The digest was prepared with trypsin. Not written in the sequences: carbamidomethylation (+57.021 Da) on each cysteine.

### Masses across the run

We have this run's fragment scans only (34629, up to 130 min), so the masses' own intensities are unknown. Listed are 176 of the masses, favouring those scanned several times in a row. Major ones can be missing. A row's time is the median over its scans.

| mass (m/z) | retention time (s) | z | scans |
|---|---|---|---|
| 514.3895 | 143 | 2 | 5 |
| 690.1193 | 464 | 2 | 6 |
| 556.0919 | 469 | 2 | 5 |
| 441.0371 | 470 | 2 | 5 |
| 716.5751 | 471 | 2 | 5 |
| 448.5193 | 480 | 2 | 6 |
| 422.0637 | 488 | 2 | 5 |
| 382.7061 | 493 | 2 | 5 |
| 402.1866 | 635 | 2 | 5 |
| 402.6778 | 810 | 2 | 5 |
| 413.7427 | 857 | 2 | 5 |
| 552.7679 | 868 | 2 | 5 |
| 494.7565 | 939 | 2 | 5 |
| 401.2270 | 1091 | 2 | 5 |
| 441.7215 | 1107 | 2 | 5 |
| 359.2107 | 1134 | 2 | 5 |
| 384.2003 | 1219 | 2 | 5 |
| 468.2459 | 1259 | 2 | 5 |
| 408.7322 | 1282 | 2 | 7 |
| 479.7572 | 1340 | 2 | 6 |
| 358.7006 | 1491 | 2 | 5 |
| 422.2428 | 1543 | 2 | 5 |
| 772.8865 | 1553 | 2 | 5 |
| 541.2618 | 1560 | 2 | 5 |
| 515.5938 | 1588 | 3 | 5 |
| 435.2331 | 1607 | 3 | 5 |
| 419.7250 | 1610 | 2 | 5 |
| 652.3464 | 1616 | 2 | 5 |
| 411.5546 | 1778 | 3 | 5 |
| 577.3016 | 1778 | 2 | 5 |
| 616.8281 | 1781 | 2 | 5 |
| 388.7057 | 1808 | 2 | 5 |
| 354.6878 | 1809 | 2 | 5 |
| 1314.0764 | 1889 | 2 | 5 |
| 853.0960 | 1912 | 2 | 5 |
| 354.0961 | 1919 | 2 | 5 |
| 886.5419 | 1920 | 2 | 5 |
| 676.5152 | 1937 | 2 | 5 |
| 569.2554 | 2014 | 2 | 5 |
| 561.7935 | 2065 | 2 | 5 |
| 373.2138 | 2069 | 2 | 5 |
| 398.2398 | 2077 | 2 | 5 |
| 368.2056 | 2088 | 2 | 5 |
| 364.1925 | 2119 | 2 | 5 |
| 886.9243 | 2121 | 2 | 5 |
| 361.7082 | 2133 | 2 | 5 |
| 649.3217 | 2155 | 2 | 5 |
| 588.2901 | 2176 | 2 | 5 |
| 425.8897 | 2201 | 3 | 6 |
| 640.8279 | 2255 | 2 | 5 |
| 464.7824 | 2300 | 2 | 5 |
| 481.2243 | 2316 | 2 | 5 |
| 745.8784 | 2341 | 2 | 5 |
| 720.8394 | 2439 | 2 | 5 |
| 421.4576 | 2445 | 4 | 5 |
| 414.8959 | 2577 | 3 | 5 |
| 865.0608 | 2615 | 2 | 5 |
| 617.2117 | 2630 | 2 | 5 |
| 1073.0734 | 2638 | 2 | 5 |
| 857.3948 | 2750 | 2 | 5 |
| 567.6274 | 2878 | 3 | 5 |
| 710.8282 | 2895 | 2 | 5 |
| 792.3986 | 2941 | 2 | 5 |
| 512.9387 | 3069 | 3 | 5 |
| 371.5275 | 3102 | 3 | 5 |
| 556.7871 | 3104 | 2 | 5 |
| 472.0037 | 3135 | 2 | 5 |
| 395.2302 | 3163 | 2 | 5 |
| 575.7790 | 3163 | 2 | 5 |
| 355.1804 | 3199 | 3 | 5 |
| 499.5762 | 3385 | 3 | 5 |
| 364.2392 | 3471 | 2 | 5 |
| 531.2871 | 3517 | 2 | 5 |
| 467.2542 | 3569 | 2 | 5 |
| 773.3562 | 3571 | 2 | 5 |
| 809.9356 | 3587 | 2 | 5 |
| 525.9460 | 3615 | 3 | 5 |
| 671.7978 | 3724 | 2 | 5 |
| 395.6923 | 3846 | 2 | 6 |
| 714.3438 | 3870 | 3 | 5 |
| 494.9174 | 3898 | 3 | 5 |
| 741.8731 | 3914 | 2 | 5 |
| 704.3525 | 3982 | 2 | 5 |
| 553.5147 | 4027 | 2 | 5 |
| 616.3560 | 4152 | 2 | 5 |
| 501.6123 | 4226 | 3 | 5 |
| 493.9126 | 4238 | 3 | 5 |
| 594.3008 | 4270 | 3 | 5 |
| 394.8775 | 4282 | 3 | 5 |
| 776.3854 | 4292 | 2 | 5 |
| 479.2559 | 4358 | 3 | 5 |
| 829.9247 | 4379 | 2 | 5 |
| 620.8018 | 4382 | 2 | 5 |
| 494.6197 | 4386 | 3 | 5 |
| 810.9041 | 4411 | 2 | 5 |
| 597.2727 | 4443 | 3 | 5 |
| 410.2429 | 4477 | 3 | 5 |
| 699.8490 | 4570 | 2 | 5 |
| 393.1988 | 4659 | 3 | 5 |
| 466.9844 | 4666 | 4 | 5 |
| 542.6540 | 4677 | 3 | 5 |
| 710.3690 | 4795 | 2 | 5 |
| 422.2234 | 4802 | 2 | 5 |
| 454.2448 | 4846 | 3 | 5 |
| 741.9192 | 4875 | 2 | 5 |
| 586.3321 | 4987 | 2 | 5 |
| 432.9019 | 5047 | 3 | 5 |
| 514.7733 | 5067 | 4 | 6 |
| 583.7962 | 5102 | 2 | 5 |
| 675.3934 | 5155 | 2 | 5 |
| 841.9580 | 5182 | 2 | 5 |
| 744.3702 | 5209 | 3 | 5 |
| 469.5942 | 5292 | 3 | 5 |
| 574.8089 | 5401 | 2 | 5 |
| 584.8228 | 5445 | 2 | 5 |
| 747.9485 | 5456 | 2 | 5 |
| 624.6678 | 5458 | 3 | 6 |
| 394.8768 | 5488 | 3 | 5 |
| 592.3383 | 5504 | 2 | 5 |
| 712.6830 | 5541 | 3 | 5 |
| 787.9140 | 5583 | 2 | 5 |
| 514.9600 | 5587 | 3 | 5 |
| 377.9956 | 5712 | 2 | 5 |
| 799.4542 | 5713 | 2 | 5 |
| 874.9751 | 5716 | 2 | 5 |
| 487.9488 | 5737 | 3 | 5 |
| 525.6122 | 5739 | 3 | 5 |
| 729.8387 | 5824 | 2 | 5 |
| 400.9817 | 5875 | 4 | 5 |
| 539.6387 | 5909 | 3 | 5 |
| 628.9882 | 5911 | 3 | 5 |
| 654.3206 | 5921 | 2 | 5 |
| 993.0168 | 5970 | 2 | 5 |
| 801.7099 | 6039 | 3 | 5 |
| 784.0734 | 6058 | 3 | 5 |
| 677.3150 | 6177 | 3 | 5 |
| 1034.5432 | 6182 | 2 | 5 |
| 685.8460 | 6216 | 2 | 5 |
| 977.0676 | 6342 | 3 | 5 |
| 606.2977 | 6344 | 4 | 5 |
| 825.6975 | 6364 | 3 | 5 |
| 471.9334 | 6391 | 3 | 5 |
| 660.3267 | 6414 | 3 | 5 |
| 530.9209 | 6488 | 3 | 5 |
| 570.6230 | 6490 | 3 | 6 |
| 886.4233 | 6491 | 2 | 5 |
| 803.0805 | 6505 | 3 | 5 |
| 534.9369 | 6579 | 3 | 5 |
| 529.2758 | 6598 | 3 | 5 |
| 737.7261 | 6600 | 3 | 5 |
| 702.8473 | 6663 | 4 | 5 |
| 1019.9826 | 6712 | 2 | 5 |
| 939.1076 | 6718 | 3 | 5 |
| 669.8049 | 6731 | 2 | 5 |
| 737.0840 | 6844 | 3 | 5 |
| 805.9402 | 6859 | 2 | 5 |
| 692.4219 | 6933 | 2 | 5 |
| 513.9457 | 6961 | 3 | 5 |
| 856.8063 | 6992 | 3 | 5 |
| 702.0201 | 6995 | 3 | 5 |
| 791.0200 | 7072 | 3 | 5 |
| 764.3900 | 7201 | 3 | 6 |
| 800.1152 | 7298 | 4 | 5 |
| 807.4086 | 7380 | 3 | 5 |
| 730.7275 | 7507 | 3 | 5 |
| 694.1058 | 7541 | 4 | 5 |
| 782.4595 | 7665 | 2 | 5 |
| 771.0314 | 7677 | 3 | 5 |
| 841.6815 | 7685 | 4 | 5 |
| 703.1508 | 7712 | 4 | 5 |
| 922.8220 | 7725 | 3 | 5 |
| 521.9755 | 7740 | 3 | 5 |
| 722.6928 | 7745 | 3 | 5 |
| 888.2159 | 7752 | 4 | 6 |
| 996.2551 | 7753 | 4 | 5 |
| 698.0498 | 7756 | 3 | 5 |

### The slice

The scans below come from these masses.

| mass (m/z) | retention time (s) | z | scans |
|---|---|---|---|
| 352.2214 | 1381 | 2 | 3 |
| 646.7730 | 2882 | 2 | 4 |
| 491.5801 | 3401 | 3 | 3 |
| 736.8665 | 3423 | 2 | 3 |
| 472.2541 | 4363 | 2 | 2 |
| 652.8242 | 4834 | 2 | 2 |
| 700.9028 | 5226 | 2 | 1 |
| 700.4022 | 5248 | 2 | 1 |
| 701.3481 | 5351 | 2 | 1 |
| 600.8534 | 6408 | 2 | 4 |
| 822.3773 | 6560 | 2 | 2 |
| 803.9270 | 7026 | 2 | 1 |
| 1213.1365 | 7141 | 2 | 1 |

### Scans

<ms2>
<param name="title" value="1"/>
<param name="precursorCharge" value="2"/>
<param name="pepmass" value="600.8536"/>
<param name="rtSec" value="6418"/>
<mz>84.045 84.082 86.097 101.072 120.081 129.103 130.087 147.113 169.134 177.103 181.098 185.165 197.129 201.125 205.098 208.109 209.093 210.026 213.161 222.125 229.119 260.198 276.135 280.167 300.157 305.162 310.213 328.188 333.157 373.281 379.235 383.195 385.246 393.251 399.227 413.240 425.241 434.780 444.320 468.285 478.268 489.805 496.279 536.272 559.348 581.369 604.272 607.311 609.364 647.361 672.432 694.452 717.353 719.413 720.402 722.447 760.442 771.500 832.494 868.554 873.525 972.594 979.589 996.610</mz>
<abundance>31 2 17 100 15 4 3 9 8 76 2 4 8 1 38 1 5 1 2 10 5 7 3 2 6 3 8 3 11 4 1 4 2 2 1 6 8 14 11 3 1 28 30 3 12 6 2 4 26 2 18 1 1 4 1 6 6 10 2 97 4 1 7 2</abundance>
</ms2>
Peaks accounted for:
Q-NH3 immonium: 84.045
K-NH3 immonium: 84.082
L/I immonium: 86.097
Q immonium: 101.072
F immonium: 120.081
y1-H2O: 129.103
y1-NH3: 130.087
y1: 147.113
PV-CO internal: 169.134
a2: 177.103
VI-CO internal: 185.165
PV internal: 197.129
ID-CO internal: 201.125
b2: 205.098
VI internal: 213.161
ID internal: 229.119
y2: 260.198
FQ internal: 276.135
IDA internal: 300.157
a3: 305.162
PVI internal: 310.213
VID internal: 328.188
b3: 333.157
y3: 373.281
VIDA internal: 399.227
IDAI internal: 413.240
PVID internal: 425.241
y8 2+: 434.780
y4: 444.320
y9-H2O 2+: 489.805
PVIDA internal: 496.279
y5: 559.348
PVIDAI internal: 609.364
y6: 672.432
y7: 771.500
y8: 868.554
y9-NH3: 979.589
y9: 996.610
Sequence: GFQPVIDAIIK (confidence 0.99)

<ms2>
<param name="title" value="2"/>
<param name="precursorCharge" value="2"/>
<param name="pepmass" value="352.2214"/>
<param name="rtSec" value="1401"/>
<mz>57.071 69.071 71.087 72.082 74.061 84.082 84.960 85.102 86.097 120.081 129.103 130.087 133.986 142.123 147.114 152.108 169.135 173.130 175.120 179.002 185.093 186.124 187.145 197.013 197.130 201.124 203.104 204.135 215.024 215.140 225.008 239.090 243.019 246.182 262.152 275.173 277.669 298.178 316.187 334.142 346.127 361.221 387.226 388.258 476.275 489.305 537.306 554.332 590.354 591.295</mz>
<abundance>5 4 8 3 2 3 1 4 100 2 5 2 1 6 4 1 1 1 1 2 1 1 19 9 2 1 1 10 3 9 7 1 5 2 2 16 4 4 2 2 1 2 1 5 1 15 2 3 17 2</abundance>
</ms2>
Peaks accounted for:
T immonium: 74.061
K-NH3 immonium: 84.082
L/I immonium: 86.097
y1-H2O: 129.103
y1-NH3: 130.087
y1: 147.114
TT-H2O internal: 185.093
y2-H2O: 186.124
a2: 187.145
b2-H2O: 197.130
TT internal: 203.104
y2: 204.135
b2: 215.140
y3: 275.173
b3-H2O: 298.178
b3: 316.187
TTLA internal: 387.226
y4: 388.258
y5: 489.305
y6: 590.354
Sequence: ITTLAGK (confidence 0.95)

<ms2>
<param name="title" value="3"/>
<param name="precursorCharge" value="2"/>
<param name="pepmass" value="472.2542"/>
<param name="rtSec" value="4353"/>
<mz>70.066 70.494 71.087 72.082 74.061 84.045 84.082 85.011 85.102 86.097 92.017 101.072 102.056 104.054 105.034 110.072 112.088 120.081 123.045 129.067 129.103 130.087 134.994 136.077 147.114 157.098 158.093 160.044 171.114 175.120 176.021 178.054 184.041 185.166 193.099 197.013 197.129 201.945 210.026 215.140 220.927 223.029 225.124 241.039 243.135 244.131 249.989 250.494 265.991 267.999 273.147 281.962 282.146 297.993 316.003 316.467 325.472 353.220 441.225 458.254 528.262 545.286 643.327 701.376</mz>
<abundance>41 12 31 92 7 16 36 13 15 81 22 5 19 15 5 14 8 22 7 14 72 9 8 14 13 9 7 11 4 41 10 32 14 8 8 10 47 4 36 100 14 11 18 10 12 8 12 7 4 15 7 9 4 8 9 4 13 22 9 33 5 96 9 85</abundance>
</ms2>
Peaks accounted for:
P immonium: 70.066
V immonium: 72.082
E-H2O immonium: 84.045
L/I immonium: 86.097
a1: 102.056
R-NH3 immonium: 112.088
GV-CO internal: 129.103
GV internal: 157.098
y1-NH3: 158.093
IG internal: 171.114
y1: 175.120
a2: 215.140
b2-H2O: 225.124
b2: 243.135
GVS internal: 244.131
y4 2+: 273.147
b3-H2O: 282.146
y3-NH3: 441.225
y3: 458.254
y4-NH3: 528.262
y4: 545.286
y6: 701.376
Sequence: EIGVSPWR (confidence 0.95)

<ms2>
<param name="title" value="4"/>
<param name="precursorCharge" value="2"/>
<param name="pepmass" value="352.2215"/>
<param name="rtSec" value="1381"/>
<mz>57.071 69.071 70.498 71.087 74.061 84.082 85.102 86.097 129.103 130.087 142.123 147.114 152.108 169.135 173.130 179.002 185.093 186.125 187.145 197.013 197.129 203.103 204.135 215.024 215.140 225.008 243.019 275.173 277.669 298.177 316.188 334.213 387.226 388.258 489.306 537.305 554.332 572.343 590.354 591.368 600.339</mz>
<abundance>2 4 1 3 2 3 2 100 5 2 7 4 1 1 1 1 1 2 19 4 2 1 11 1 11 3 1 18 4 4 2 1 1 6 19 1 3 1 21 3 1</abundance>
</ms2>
The same precursor as scan 2 and at about the same time. Recurring here: scan 2's b2, b3, y1, y2, y3, y4, y5 and y6.
Peaks accounted for:
T immonium: 74.061
K-NH3 immonium: 84.082
L/I immonium: 86.097
y1-H2O: 129.103
y1-NH3: 130.087
y1: 147.114
TT-H2O internal: 185.093
y2-H2O: 186.125
a2: 187.145
b2-H2O: 197.129
TT internal: 203.103
y2: 204.135
b2: 215.140
y3: 275.173
b3-H2O: 298.177
b3: 316.188
TTLA internal: 387.226
y4: 388.258
y5: 489.306
y6-H2O: 572.343
y6: 590.354
Sequence: ITTLAGK (confidence 0.95)

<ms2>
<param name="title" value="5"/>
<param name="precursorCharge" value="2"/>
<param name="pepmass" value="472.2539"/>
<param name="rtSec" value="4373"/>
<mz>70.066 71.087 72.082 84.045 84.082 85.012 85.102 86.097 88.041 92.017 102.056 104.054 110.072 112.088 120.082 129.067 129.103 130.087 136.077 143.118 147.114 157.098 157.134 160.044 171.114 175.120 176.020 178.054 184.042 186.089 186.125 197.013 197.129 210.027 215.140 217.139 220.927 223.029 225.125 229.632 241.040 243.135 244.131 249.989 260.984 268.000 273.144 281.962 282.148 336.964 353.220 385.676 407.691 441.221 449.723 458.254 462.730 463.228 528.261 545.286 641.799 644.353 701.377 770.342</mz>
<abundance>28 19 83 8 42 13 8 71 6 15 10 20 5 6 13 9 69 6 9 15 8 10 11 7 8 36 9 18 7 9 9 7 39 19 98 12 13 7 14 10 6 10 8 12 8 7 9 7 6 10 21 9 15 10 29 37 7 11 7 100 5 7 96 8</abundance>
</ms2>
Same precursor as scan 3 and at about the same time. The peaks in common include scan 3's b2, y1, y3, y4, y4 2+ and y6.
Peaks accounted for:
P immonium: 70.066
V immonium: 72.082
E-H2O immonium: 84.045
L/I immonium: 86.097
a1: 102.056
R-NH3 immonium: 112.088
GV-CO internal: 129.103
IG-CO internal: 143.118
GV internal: 157.098
IG internal: 171.114
y1: 175.120
a2: 215.140
b2-H2O: 225.125
b2: 243.135
GVS internal: 244.131
y4 2+: 273.144
b3-H2O: 282.148
y3: 458.254
y4-NH3: 528.261
y4: 545.286
y5: 644.353
y6: 701.377
Sequence: EIGVSPWR (confidence 0.99)

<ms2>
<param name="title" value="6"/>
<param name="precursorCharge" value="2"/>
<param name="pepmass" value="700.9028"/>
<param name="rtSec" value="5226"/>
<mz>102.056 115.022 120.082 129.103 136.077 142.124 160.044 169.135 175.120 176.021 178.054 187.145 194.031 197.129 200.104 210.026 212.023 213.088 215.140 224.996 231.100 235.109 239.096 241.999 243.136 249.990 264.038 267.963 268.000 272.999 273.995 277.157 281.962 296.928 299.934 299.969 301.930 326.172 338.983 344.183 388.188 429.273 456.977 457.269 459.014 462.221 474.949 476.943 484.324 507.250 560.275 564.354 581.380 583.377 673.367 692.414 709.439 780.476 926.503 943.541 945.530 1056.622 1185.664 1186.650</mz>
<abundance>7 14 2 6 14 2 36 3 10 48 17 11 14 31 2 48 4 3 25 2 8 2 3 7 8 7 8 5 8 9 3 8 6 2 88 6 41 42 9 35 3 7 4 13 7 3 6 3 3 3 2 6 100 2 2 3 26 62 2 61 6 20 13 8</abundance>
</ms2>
Peaks accounted for:
E immonium: 102.056
Y immonium: 136.077
y1: 175.120
a2: 187.145
b2-H2O: 197.129
AQ internal: 200.104
TE-H2O internal: 213.088
b2: 215.140
TE internal: 231.100
YA internal: 235.109
EL internal: 243.136
LY internal: 277.157
b3-H2O: 326.172
b3: 344.183
a4: 429.273
b4: 457.269
y4: 484.324
TELY internal: 507.250
y5-NH3: 564.354
y5: 581.380
y6-NH3: 692.414
y6: 709.439
y7: 780.476
y8: 943.541
y9: 1056.622
y10: 1185.664
Sequence: LTELYAQPPVLR with an M+1 precursor (confidence 0.99)

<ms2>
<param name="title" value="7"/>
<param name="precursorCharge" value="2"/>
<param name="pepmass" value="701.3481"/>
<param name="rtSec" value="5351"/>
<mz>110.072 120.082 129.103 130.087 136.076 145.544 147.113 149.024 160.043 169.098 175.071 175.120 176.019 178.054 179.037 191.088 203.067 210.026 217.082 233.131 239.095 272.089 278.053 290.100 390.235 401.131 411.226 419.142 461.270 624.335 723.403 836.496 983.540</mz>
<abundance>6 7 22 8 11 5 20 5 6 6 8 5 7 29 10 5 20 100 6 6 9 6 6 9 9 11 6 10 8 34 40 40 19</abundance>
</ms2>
Peaks accounted for:
F immonium: 120.082
y1-H2O: 129.103
y1-NH3: 130.087
Y immonium: 136.076
y1: 147.113
a2: 175.071
b2: 203.067
SE internal: 217.082
b3-H2O: 272.089
b3: 290.100
y4: 390.235
b4-H2O: 401.131
b4: 419.142
y5: 461.270
y6: 624.335
y7: 723.403
y8: 836.496
Sequence: SDSEFIVYASGVK (confidence 0.99)

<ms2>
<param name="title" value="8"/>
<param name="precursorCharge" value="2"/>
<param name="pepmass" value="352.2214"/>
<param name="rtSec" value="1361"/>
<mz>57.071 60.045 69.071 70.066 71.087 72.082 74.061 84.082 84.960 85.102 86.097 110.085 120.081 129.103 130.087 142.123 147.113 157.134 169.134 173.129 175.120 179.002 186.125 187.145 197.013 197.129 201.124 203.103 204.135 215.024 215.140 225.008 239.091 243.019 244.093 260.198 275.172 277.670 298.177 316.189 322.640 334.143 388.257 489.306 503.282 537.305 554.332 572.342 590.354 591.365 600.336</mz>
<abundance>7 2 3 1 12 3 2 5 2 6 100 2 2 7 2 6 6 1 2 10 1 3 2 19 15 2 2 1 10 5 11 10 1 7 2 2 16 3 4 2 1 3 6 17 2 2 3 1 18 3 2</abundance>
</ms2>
The same precursor as scan 2. The peaks in common include scan 2's b2, b3, y1, y2, y3, y4, y5 and y6.
Peaks accounted for:
T immonium: 74.061
K-NH3 immonium: 84.082
L/I immonium: 86.097
y1-H2O: 129.103
y1-NH3: 130.087
y1: 147.113
y2-H2O: 186.125
a2: 187.145
b2-H2O: 197.129
TT internal: 203.103
y2: 204.135
b2: 215.140
y3: 275.172
b3-H2O: 298.177
b3: 316.189
y4: 388.257
y5: 489.306
y6-H2O: 572.342
y6: 590.354
Sequence: ITTLAGK (confidence 0.95)

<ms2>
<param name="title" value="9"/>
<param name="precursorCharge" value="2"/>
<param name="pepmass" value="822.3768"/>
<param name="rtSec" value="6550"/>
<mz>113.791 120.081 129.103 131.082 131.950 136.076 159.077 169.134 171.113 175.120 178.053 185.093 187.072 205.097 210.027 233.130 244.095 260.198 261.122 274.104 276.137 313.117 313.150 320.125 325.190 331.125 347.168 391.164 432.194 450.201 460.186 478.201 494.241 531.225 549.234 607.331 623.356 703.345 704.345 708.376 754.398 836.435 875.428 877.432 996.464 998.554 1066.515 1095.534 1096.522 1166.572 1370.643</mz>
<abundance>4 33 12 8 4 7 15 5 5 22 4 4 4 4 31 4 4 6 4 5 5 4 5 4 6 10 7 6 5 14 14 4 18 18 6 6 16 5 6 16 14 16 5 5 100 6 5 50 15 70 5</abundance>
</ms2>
Peaks accounted for:
F immonium: 120.081
a2: 131.082
b2: 159.077
AV internal: 171.113
y1: 175.120
AD internal: 187.072
GF internal: 205.097
ADG internal: 244.095
b3: 274.104
GFA internal: 276.137
b4-H2O: 313.117
DGF internal: 320.125
b4: 331.125
y3: 347.168
ADGF internal: 391.164
a5: 450.201
b5-H2O: 460.186
b5: 478.201
y4: 494.241
b6-H2O: 531.225
b6: 549.234
y5: 607.331
y6: 708.376
y7: 836.435
y8: 996.464
y9: 1095.534
y10: 1166.572
y12: 1370.643
Sequence: SADGFAVCQTLFGDR (confidence 0.99)

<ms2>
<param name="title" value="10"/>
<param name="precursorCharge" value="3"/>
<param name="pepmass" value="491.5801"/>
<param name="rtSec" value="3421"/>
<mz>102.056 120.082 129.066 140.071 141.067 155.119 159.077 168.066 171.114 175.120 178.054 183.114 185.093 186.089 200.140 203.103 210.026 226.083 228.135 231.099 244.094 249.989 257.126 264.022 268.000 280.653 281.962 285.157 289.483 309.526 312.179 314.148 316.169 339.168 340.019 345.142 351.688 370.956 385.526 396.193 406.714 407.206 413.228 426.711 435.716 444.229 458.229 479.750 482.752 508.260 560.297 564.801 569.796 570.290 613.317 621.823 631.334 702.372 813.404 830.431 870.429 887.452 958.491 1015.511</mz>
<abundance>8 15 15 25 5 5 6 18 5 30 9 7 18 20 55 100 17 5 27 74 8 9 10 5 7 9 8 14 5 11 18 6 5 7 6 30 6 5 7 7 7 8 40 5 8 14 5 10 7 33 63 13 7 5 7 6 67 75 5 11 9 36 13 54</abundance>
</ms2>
Peaks accounted for:
E immonium: 102.056
F immonium: 120.082
GA internal: 129.066
LG internal: 171.114
y1: 175.120
GQ internal: 186.089
NL-CO internal: 200.140
a2: 203.103
EN-H2O internal: 226.083
NL internal: 228.135
b2: 231.099
EN internal: 244.094
AGQ internal: 257.126
y4 2+: 280.653
NLG internal: 285.157
y2: 312.179
GAGQ internal: 314.148
y5 2+: 316.169
b3: 345.142
y6 2+: 351.688
y7-H2O 2+: 406.714
y7-NH3 2+: 407.206
y3: 413.228
y8-NH3 2+: 435.716
y8 2+: 444.229
b4: 458.229
y9 2+: 479.750
y10 2+: 508.260
y4: 560.297
y11 2+: 564.801
y12 2+: 621.823
y5: 631.334
y6: 702.372
y7-NH3: 813.404
y7: 830.431
y8-NH3: 870.429
y8: 887.452
y9: 958.491
y10: 1015.511
Sequence: TENLGAGQAAFTHR (confidence 0.99)

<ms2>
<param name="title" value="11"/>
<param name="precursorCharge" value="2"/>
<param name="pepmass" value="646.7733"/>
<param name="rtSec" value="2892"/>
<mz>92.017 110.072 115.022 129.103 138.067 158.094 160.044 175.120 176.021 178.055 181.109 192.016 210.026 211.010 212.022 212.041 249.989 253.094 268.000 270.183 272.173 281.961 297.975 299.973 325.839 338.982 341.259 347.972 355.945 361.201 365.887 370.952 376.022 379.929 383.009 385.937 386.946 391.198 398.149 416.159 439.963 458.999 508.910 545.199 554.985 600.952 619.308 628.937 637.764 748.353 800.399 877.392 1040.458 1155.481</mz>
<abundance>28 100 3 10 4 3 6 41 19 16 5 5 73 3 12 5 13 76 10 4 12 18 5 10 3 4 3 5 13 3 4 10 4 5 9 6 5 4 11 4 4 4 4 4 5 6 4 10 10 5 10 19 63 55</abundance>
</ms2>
Peaks accounted for:
H immonium: 110.072
y1-NH3: 158.094
y1: 175.120
b2: 253.094
y3: 391.198
b3-H2O: 398.149
b3: 416.159
b4: 545.199
y5: 619.308
precursor-H2O 2+: 637.764
y6: 748.353
y7: 877.392
y8: 1040.458
y9: 1155.481
Sequence: HDYEEVETDR (confidence 0.99)

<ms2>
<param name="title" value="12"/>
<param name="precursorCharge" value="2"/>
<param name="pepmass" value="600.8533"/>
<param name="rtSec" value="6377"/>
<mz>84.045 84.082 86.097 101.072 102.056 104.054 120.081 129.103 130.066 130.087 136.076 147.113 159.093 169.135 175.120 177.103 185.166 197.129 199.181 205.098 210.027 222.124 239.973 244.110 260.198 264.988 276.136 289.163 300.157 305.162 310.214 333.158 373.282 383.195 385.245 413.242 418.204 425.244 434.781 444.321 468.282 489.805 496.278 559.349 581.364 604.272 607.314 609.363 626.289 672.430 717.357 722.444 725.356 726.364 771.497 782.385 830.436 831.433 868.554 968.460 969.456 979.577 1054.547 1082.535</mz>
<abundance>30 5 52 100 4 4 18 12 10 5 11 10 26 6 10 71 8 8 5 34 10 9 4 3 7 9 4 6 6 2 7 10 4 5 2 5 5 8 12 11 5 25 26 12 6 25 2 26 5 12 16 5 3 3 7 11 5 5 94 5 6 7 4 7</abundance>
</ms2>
The same precursor as scan 1. Recurring here: scan 1's y2, y3, y4, y5, y6, y7, y8 and y8 2+.
Peaks accounted for:
Q-NH3 immonium: 84.045
K-NH3 immonium: 84.082
L/I immonium: 86.097
Q immonium: 101.072
F immonium: 120.081
y1-H2O: 129.103
y1-NH3: 130.087
y1: 147.113
PV-CO internal: 169.135
a2: 177.103
PV internal: 197.129
b2: 205.098
y2: 260.198
FQ internal: 276.136
IDA internal: 300.157
a3: 305.162
PVI internal: 310.214
b3: 333.158
y3: 373.282
IDAI internal: 413.242
PVID internal: 425.244
y8 2+: 434.781
y4: 444.321
y9-H2O 2+: 489.805
PVIDA internal: 496.278
y5: 559.349
PVIDAI internal: 609.363
y6: 672.430
y7: 771.497
y8: 868.554
y9-NH3: 979.577
Sequence: GFQPVIDAIIK (confidence 0.99)
Likely also present: DREPGAVGWLIGEENR (3+), giving y1 175.120, y2 289.163, y3 418.204, y5 604.272, b6 626.289, y6 717.357, b7 725.356, b8 782.385, y7 830.436, b9 968.460

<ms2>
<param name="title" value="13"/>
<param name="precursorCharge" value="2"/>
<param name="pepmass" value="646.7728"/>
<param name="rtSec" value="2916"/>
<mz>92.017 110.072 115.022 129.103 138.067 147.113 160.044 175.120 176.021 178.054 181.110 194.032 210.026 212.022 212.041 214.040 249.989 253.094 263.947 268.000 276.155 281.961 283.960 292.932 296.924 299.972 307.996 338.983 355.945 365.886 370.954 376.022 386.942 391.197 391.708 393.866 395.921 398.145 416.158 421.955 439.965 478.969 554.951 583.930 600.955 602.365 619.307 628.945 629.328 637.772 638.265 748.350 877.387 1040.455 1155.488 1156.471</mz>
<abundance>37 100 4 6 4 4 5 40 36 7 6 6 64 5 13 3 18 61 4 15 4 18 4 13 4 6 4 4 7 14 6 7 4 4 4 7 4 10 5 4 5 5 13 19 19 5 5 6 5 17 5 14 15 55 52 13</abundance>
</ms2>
Same precursor as scan 11 and at about the same time. Recurring here: that scan's b3, y1, y3, y5, y6, y7, y8 and y9.
Peaks accounted for:
H immonium: 110.072
y1: 175.120
b2: 253.094
y3: 391.197
b3-H2O: 398.145
b3: 416.158
y5: 619.307
precursor-H2O 2+: 637.772
precursor-NH3 2+: 638.265
y6: 748.350
y7: 877.387
y8: 1040.455
y9: 1155.488
Sequence: HDYEEVETDR (confidence 0.99)

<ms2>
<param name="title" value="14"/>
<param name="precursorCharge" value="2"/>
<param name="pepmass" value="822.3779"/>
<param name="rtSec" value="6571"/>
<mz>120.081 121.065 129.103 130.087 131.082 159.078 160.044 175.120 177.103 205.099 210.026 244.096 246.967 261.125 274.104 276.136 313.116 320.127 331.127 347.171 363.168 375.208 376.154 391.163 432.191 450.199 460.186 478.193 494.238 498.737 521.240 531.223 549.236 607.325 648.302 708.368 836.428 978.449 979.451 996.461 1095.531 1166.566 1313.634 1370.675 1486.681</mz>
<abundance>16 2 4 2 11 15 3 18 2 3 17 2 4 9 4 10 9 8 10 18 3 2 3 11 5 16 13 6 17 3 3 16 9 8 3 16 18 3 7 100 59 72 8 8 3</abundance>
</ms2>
Same precursor as scan 9 and at about the same time. The peaks in common include scan 9's y3, y4, y5, y6, y7, y8, y9 and y10.
Peaks accounted for:
F immonium: 120.081
a2: 131.082
b2: 159.078
y1: 175.120
GF-CO internal: 177.103
GF internal: 205.099
ADG internal: 244.096
b3: 274.104
GFA internal: 276.136
b4-H2O: 313.116
DGF internal: 320.127
b4: 331.127
y3: 347.171
GFAV internal: 375.208
ADGF internal: 391.163
a5: 450.199
b5-H2O: 460.186
b5: 478.193
y4: 494.238
y8 2+: 498.737
a6: 521.240
b6-H2O: 531.223
b6: 549.236
y5: 607.325
b7: 648.302
y6: 708.368
y7: 836.428
y8-H2O: 978.449
y8: 996.461
y9: 1095.531
y10: 1166.566
y11: 1313.634
y12: 1370.675
Sequence: SADGFAVCQTLFGDR (confidence 0.99)

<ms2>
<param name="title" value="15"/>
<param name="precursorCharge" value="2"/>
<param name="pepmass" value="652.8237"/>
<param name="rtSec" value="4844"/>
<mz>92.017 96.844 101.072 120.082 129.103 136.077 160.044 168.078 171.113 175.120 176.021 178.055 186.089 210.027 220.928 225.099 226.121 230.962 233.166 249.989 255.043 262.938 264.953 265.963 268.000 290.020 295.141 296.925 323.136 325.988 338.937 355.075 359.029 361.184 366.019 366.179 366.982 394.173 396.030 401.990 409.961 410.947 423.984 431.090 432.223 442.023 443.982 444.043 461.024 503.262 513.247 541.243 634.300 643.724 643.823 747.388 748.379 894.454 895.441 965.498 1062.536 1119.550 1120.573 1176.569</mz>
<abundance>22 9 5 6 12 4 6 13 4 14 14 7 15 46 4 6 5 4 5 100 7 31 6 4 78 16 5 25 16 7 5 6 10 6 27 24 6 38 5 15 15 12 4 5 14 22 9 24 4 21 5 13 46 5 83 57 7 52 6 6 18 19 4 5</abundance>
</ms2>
Peaks accounted for:
a1: 101.072
F immonium: 120.082
b2-H2O: 168.078
y1: 175.120
b2: 186.089
b3-H2O: 225.099
GPA internal: 226.121
b4-NH3: 323.136
y3: 361.184
b5-NH3: 394.173
y4: 432.223
y5: 503.262
b6-NH3: 541.243
y6: 634.300
precursor-H2O 2+: 643.823
y7: 747.388
y8: 894.454
y9: 965.498
y10: 1062.536
y11: 1119.550
y12: 1176.569
Sequence: QGGPAFLMAAGER (confidence 0.99)

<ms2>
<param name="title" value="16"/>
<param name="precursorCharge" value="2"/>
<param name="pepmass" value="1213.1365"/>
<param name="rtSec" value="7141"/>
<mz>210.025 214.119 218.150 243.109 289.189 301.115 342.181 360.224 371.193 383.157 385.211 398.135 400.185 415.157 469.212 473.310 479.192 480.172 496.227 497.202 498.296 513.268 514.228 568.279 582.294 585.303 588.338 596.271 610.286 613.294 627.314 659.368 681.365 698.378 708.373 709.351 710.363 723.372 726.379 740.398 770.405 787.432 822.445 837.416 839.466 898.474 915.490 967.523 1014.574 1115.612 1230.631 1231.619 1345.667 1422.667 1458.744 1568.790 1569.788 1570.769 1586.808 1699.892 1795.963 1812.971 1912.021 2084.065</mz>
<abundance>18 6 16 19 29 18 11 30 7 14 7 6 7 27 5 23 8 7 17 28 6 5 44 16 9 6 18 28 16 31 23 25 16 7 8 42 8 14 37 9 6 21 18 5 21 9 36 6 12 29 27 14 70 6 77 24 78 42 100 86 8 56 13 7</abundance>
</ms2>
Peaks accounted for:
b2: 214.119
y2: 218.150
NQ internal: 243.109
y3: 289.189
QGD internal: 301.115
b3: 342.181
y4: 360.224
ADLA internal: 371.193
GDVL internal: 385.211
QGDV internal: 400.185
NQGD internal: 415.157
y5: 473.310
b5-NH3: 497.202
b5: 514.228
a6: 585.303
y6: 588.338
b6-NH3: 596.271
b6: 613.294
y7: 659.368
b7-H2O: 708.373
b7-NH3: 709.351
b7: 726.379
y8-NH3: 770.405
y8: 787.432
b8-NH3: 822.445
b8: 839.466
y9-NH3: 898.474
y9: 915.490
b9: 967.523
y11: 1115.612
y12: 1230.631
y13: 1345.667
y14: 1458.744
y15-H2O: 1568.790
y15-NH3: 1569.788
y15: 1586.808
y16: 1699.892
y17-NH3: 1795.963
y17: 1812.971
y18: 1912.021
Sequence: VNQGDVLIQLDDTVQQADLAAAK (confidence 0.99)

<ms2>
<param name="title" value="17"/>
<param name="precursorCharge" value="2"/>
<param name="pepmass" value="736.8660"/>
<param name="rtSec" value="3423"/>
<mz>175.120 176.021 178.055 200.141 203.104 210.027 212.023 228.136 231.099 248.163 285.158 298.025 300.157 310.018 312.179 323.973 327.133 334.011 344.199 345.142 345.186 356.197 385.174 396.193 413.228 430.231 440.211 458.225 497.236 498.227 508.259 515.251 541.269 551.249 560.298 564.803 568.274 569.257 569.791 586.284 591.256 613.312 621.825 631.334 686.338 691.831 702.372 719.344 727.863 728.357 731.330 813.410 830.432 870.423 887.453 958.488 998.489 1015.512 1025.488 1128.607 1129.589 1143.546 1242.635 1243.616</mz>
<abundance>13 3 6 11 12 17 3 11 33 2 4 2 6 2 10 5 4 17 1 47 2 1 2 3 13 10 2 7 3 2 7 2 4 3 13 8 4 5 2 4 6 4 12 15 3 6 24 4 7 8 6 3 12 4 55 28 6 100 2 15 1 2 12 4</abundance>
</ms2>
Same neutral mass as scan 10, in a different charge state and at about the same time. Shared peaks include scan 10's y6, y7, y8, y9, y10, y10 2+, y11 2+ and y12 2+.
Peaks accounted for:
y1: 175.120
NL-CO internal: 200.141
a2: 203.104
NL internal: 228.136
b2: 231.099
NLG internal: 285.158
y2: 312.179
b3-H2O: 327.133
b3: 345.142
NLGA internal: 356.197
y3: 413.228
a4: 430.231
b4-H2O: 440.211
b4: 458.225
b5-H2O: 497.236
b5-NH3: 498.227
y10 2+: 508.259
b5: 515.251
y4: 560.298
y11 2+: 564.803
b6-H2O: 568.274
b6-NH3: 569.257
b6: 586.284
y12 2+: 621.825
y5: 631.334
y6: 702.372
precursor-H2O 2+: 727.863
precursor-NH3 2+: 728.357
y7-NH3: 813.410
y7: 830.432
y8-NH3: 870.423
y8: 887.453
y9: 958.488
y10-NH3: 998.489
y10: 1015.512
y11: 1128.607
b12-H2O: 1143.546
y12: 1242.635
Sequence: TENLGAGQAAFTHR (confidence 0.99)

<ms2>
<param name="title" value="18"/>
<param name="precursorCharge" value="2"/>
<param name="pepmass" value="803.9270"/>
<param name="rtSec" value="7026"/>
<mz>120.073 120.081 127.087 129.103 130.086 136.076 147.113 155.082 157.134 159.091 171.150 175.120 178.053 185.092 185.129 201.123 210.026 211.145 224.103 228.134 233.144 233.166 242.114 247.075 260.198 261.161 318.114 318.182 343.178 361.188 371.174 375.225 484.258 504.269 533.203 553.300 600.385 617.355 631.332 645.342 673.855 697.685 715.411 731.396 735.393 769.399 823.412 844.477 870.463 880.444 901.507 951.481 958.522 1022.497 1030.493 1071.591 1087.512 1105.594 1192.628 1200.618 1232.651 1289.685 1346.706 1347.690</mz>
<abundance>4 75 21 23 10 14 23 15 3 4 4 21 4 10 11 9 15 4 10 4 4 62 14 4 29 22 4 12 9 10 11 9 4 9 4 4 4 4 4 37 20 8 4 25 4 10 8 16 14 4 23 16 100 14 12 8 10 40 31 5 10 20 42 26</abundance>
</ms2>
Peaks accounted for:
F immonium: 120.081
GP-CO internal: 127.087
y1-H2O: 129.103
y1-NH3: 130.086
y1: 147.113
GP internal: 155.082
PS internal: 185.092
GPS-H2O internal: 224.103
IN internal: 228.134
a2: 233.166
GPS internal: 242.114
y2: 260.198
b2: 261.161
b3: 318.182
y3: 375.225
b5-H2O: 484.258
y4: 504.269
y10 2+: 553.300
y5: 617.355
b6-H2O: 631.332
y12 2+: 645.342
y13 2+: 673.855
y6: 731.396
y7: 844.477
y8: 901.507
y9: 958.522
y10: 1105.594
y11: 1192.628
b12: 1232.651
y12: 1289.685
y13: 1346.706
Sequence: FLGPSFGGINLEDIK (confidence 0.99)

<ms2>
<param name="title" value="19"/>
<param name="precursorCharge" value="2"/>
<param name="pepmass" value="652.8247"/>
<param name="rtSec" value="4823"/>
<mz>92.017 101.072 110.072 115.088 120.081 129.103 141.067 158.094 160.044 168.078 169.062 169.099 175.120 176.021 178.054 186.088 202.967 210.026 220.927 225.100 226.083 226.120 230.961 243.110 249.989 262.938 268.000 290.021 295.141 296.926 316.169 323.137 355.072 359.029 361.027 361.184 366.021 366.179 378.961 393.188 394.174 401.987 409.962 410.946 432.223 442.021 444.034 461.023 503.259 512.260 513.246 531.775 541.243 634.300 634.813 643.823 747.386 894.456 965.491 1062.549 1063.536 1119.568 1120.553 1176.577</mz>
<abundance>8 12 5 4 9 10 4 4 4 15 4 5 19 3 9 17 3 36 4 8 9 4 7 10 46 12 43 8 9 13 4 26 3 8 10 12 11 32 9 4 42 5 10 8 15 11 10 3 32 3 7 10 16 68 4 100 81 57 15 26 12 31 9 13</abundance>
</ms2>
Same precursor as scan 15 and at about the same time. The peaks in common include scan 15's y4, y5, y6, y7, y8, y9, y10 and y11.
Peaks accounted for:
a1: 101.072
F immonium: 120.081
a2: 158.094
b2-H2O: 168.078
b2-NH3: 169.062
PA internal: 169.099
y1: 175.120
b2: 186.088
b3-H2O: 225.100
b3-NH3: 226.083
GPA internal: 226.120
b3: 243.110
PAF internal: 316.169
b4-NH3: 323.137
y3: 361.184
b5-H2O: 393.188
b5-NH3: 394.174
y4: 432.223
y5: 503.259
y10 2+: 531.775
b6-NH3: 541.243
y6: 634.300
precursor-H2O 2+: 643.823
y7: 747.386
y8: 894.456
y9: 965.491
y10: 1062.549
y11: 1119.568
Sequence: QGGPAFLMAAGER (confidence 0.99)

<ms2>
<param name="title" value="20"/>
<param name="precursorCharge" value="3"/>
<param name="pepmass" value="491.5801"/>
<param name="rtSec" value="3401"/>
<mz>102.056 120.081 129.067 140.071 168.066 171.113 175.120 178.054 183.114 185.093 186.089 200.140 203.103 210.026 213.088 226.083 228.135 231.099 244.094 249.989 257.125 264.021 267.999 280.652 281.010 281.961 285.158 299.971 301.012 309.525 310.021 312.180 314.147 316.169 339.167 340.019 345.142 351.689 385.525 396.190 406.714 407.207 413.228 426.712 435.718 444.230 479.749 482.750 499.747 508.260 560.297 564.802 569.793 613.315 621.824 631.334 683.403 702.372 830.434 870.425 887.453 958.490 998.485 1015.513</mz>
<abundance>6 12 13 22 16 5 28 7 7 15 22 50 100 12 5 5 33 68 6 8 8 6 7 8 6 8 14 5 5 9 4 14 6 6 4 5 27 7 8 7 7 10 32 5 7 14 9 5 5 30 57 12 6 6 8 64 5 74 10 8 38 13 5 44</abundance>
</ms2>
Same precursor as scan 10 and at about the same time. Shared peaks include scan 10's y8, y8 2+, y9, y9 2+, y10, y10 2+, y11 2+ and y12 2+.
Peaks accounted for:
E immonium: 102.056
F immonium: 120.081
GA internal: 129.067
LG internal: 171.113
y1: 175.120
GQ internal: 186.089
NL-CO internal: 200.140
a2: 203.103
b2-H2O: 213.088
EN-H2O internal: 226.083
NL internal: 228.135
b2: 231.099
EN internal: 244.094
AGQ internal: 257.125
y4 2+: 280.652
NLG internal: 285.158
y2: 312.180
GAGQ internal: 314.147
y5 2+: 316.169
b3: 345.142
y6 2+: 351.689
y7-H2O 2+: 406.714
y7-NH3 2+: 407.207
y3: 413.228
y8-NH3 2+: 435.718
y8 2+: 444.230
y9 2+: 479.749
y10-NH3 2+: 499.747
y10 2+: 508.260
y4: 560.297
y11 2+: 564.802
y12 2+: 621.824
y5: 631.334
y6: 702.372
y7: 830.434
y8-NH3: 870.425
y8: 887.453
y9: 958.490
y10-NH3: 998.485
y10: 1015.513
Sequence: TENLGAGQAAFTHR (confidence 0.99)

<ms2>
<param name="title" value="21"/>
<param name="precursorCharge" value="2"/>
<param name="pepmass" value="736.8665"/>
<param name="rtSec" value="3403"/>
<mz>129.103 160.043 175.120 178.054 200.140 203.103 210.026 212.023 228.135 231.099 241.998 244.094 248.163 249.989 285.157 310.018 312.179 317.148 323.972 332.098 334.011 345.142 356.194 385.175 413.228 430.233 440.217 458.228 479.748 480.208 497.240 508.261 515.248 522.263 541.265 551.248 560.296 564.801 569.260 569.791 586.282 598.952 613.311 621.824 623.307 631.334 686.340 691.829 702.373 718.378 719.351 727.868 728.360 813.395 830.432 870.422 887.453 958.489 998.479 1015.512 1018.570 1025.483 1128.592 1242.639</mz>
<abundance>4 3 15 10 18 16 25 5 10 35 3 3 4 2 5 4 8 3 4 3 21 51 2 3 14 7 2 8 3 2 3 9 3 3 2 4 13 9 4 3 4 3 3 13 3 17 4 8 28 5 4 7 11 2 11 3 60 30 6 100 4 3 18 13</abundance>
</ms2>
The same neutral mass as scan 10, in a different charge state and at about the same time. Shared peaks include scan 10's y7, y8, y9, y9 2+, y10, y10 2+, y11 2+ and y12 2+.
Peaks accounted for:
y1: 175.120
NL-CO internal: 200.140
a2: 203.103
NL internal: 228.135
b2: 231.099
EN internal: 244.094
NLG internal: 285.157
y2: 312.179
a3: 317.148
b3: 345.142
NLGA internal: 356.194
y3: 413.228
a4: 430.233
b4-H2O: 440.217
b4: 458.228
y9 2+: 479.748
b5-H2O: 497.240
y10 2+: 508.261
b5: 515.248
y4: 560.296
y11 2+: 564.801
b6-NH3: 569.260
b6: 586.282
y12 2+: 621.824
y5: 631.334
y13 2+: 686.340
y6: 702.373
precursor-H2O 2+: 727.868
precursor-NH3 2+: 728.360
y7: 830.432
y8-NH3: 870.422
y8: 887.453
y9: 958.489
y10-NH3: 998.479
y10: 1015.512
y11: 1128.592
y12: 1242.639
Sequence: TENLGAGQAAFTHR (confidence 0.99)

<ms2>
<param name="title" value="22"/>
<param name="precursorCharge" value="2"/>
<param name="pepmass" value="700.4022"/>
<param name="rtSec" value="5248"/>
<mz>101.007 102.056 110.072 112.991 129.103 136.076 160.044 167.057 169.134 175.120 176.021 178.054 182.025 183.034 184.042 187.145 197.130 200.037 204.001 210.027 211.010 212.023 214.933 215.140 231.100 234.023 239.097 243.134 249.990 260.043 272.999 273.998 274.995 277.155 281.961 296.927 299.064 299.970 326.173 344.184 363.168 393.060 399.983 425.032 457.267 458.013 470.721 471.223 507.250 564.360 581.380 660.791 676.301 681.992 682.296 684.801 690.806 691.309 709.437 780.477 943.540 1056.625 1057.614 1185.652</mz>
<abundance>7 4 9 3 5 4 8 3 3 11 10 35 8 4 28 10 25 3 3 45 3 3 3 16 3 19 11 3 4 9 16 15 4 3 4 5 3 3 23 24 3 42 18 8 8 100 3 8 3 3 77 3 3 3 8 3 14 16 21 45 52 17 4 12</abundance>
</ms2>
Peaks accounted for:
E immonium: 102.056
Y immonium: 136.076
y1: 175.120
a2: 187.145
b2-H2O: 197.130
b2: 215.140
b3-H2O: 326.173
b3: 344.184
YAQ internal: 363.168
b4: 457.267
TELY internal: 507.250
y5: 581.380
y6: 709.437
y7: 780.477
y8: 943.540
y9: 1056.625
Sequence: LTELYAQPPVLR (confidence 0.99)

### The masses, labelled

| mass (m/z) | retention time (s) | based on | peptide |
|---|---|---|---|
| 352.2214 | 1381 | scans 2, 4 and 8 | ITTLAGK |
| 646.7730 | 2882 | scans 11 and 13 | HDYEEVETDR |
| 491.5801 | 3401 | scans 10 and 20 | TENLGAGQAAFTHR |
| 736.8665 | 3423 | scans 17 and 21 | TENLGAGQAAFTHR |
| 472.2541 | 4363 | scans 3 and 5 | EIGVSPWR |
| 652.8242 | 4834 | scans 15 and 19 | QGGPAFLMAAGER |
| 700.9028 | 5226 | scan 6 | LTELYAQPPVLR with an M+1 precursor |
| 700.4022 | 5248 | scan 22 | LTELYAQPPVLR |
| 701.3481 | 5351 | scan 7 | SDSEFIVYASGVK |
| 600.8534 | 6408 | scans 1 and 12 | GFQPVIDAIIK |
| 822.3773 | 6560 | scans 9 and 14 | SADGFAVCQTLFGDR |
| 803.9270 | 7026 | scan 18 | FLGPSFGGINLEDIK |
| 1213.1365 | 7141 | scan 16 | VNQGDVLIQLDDTVQQADLAAAK |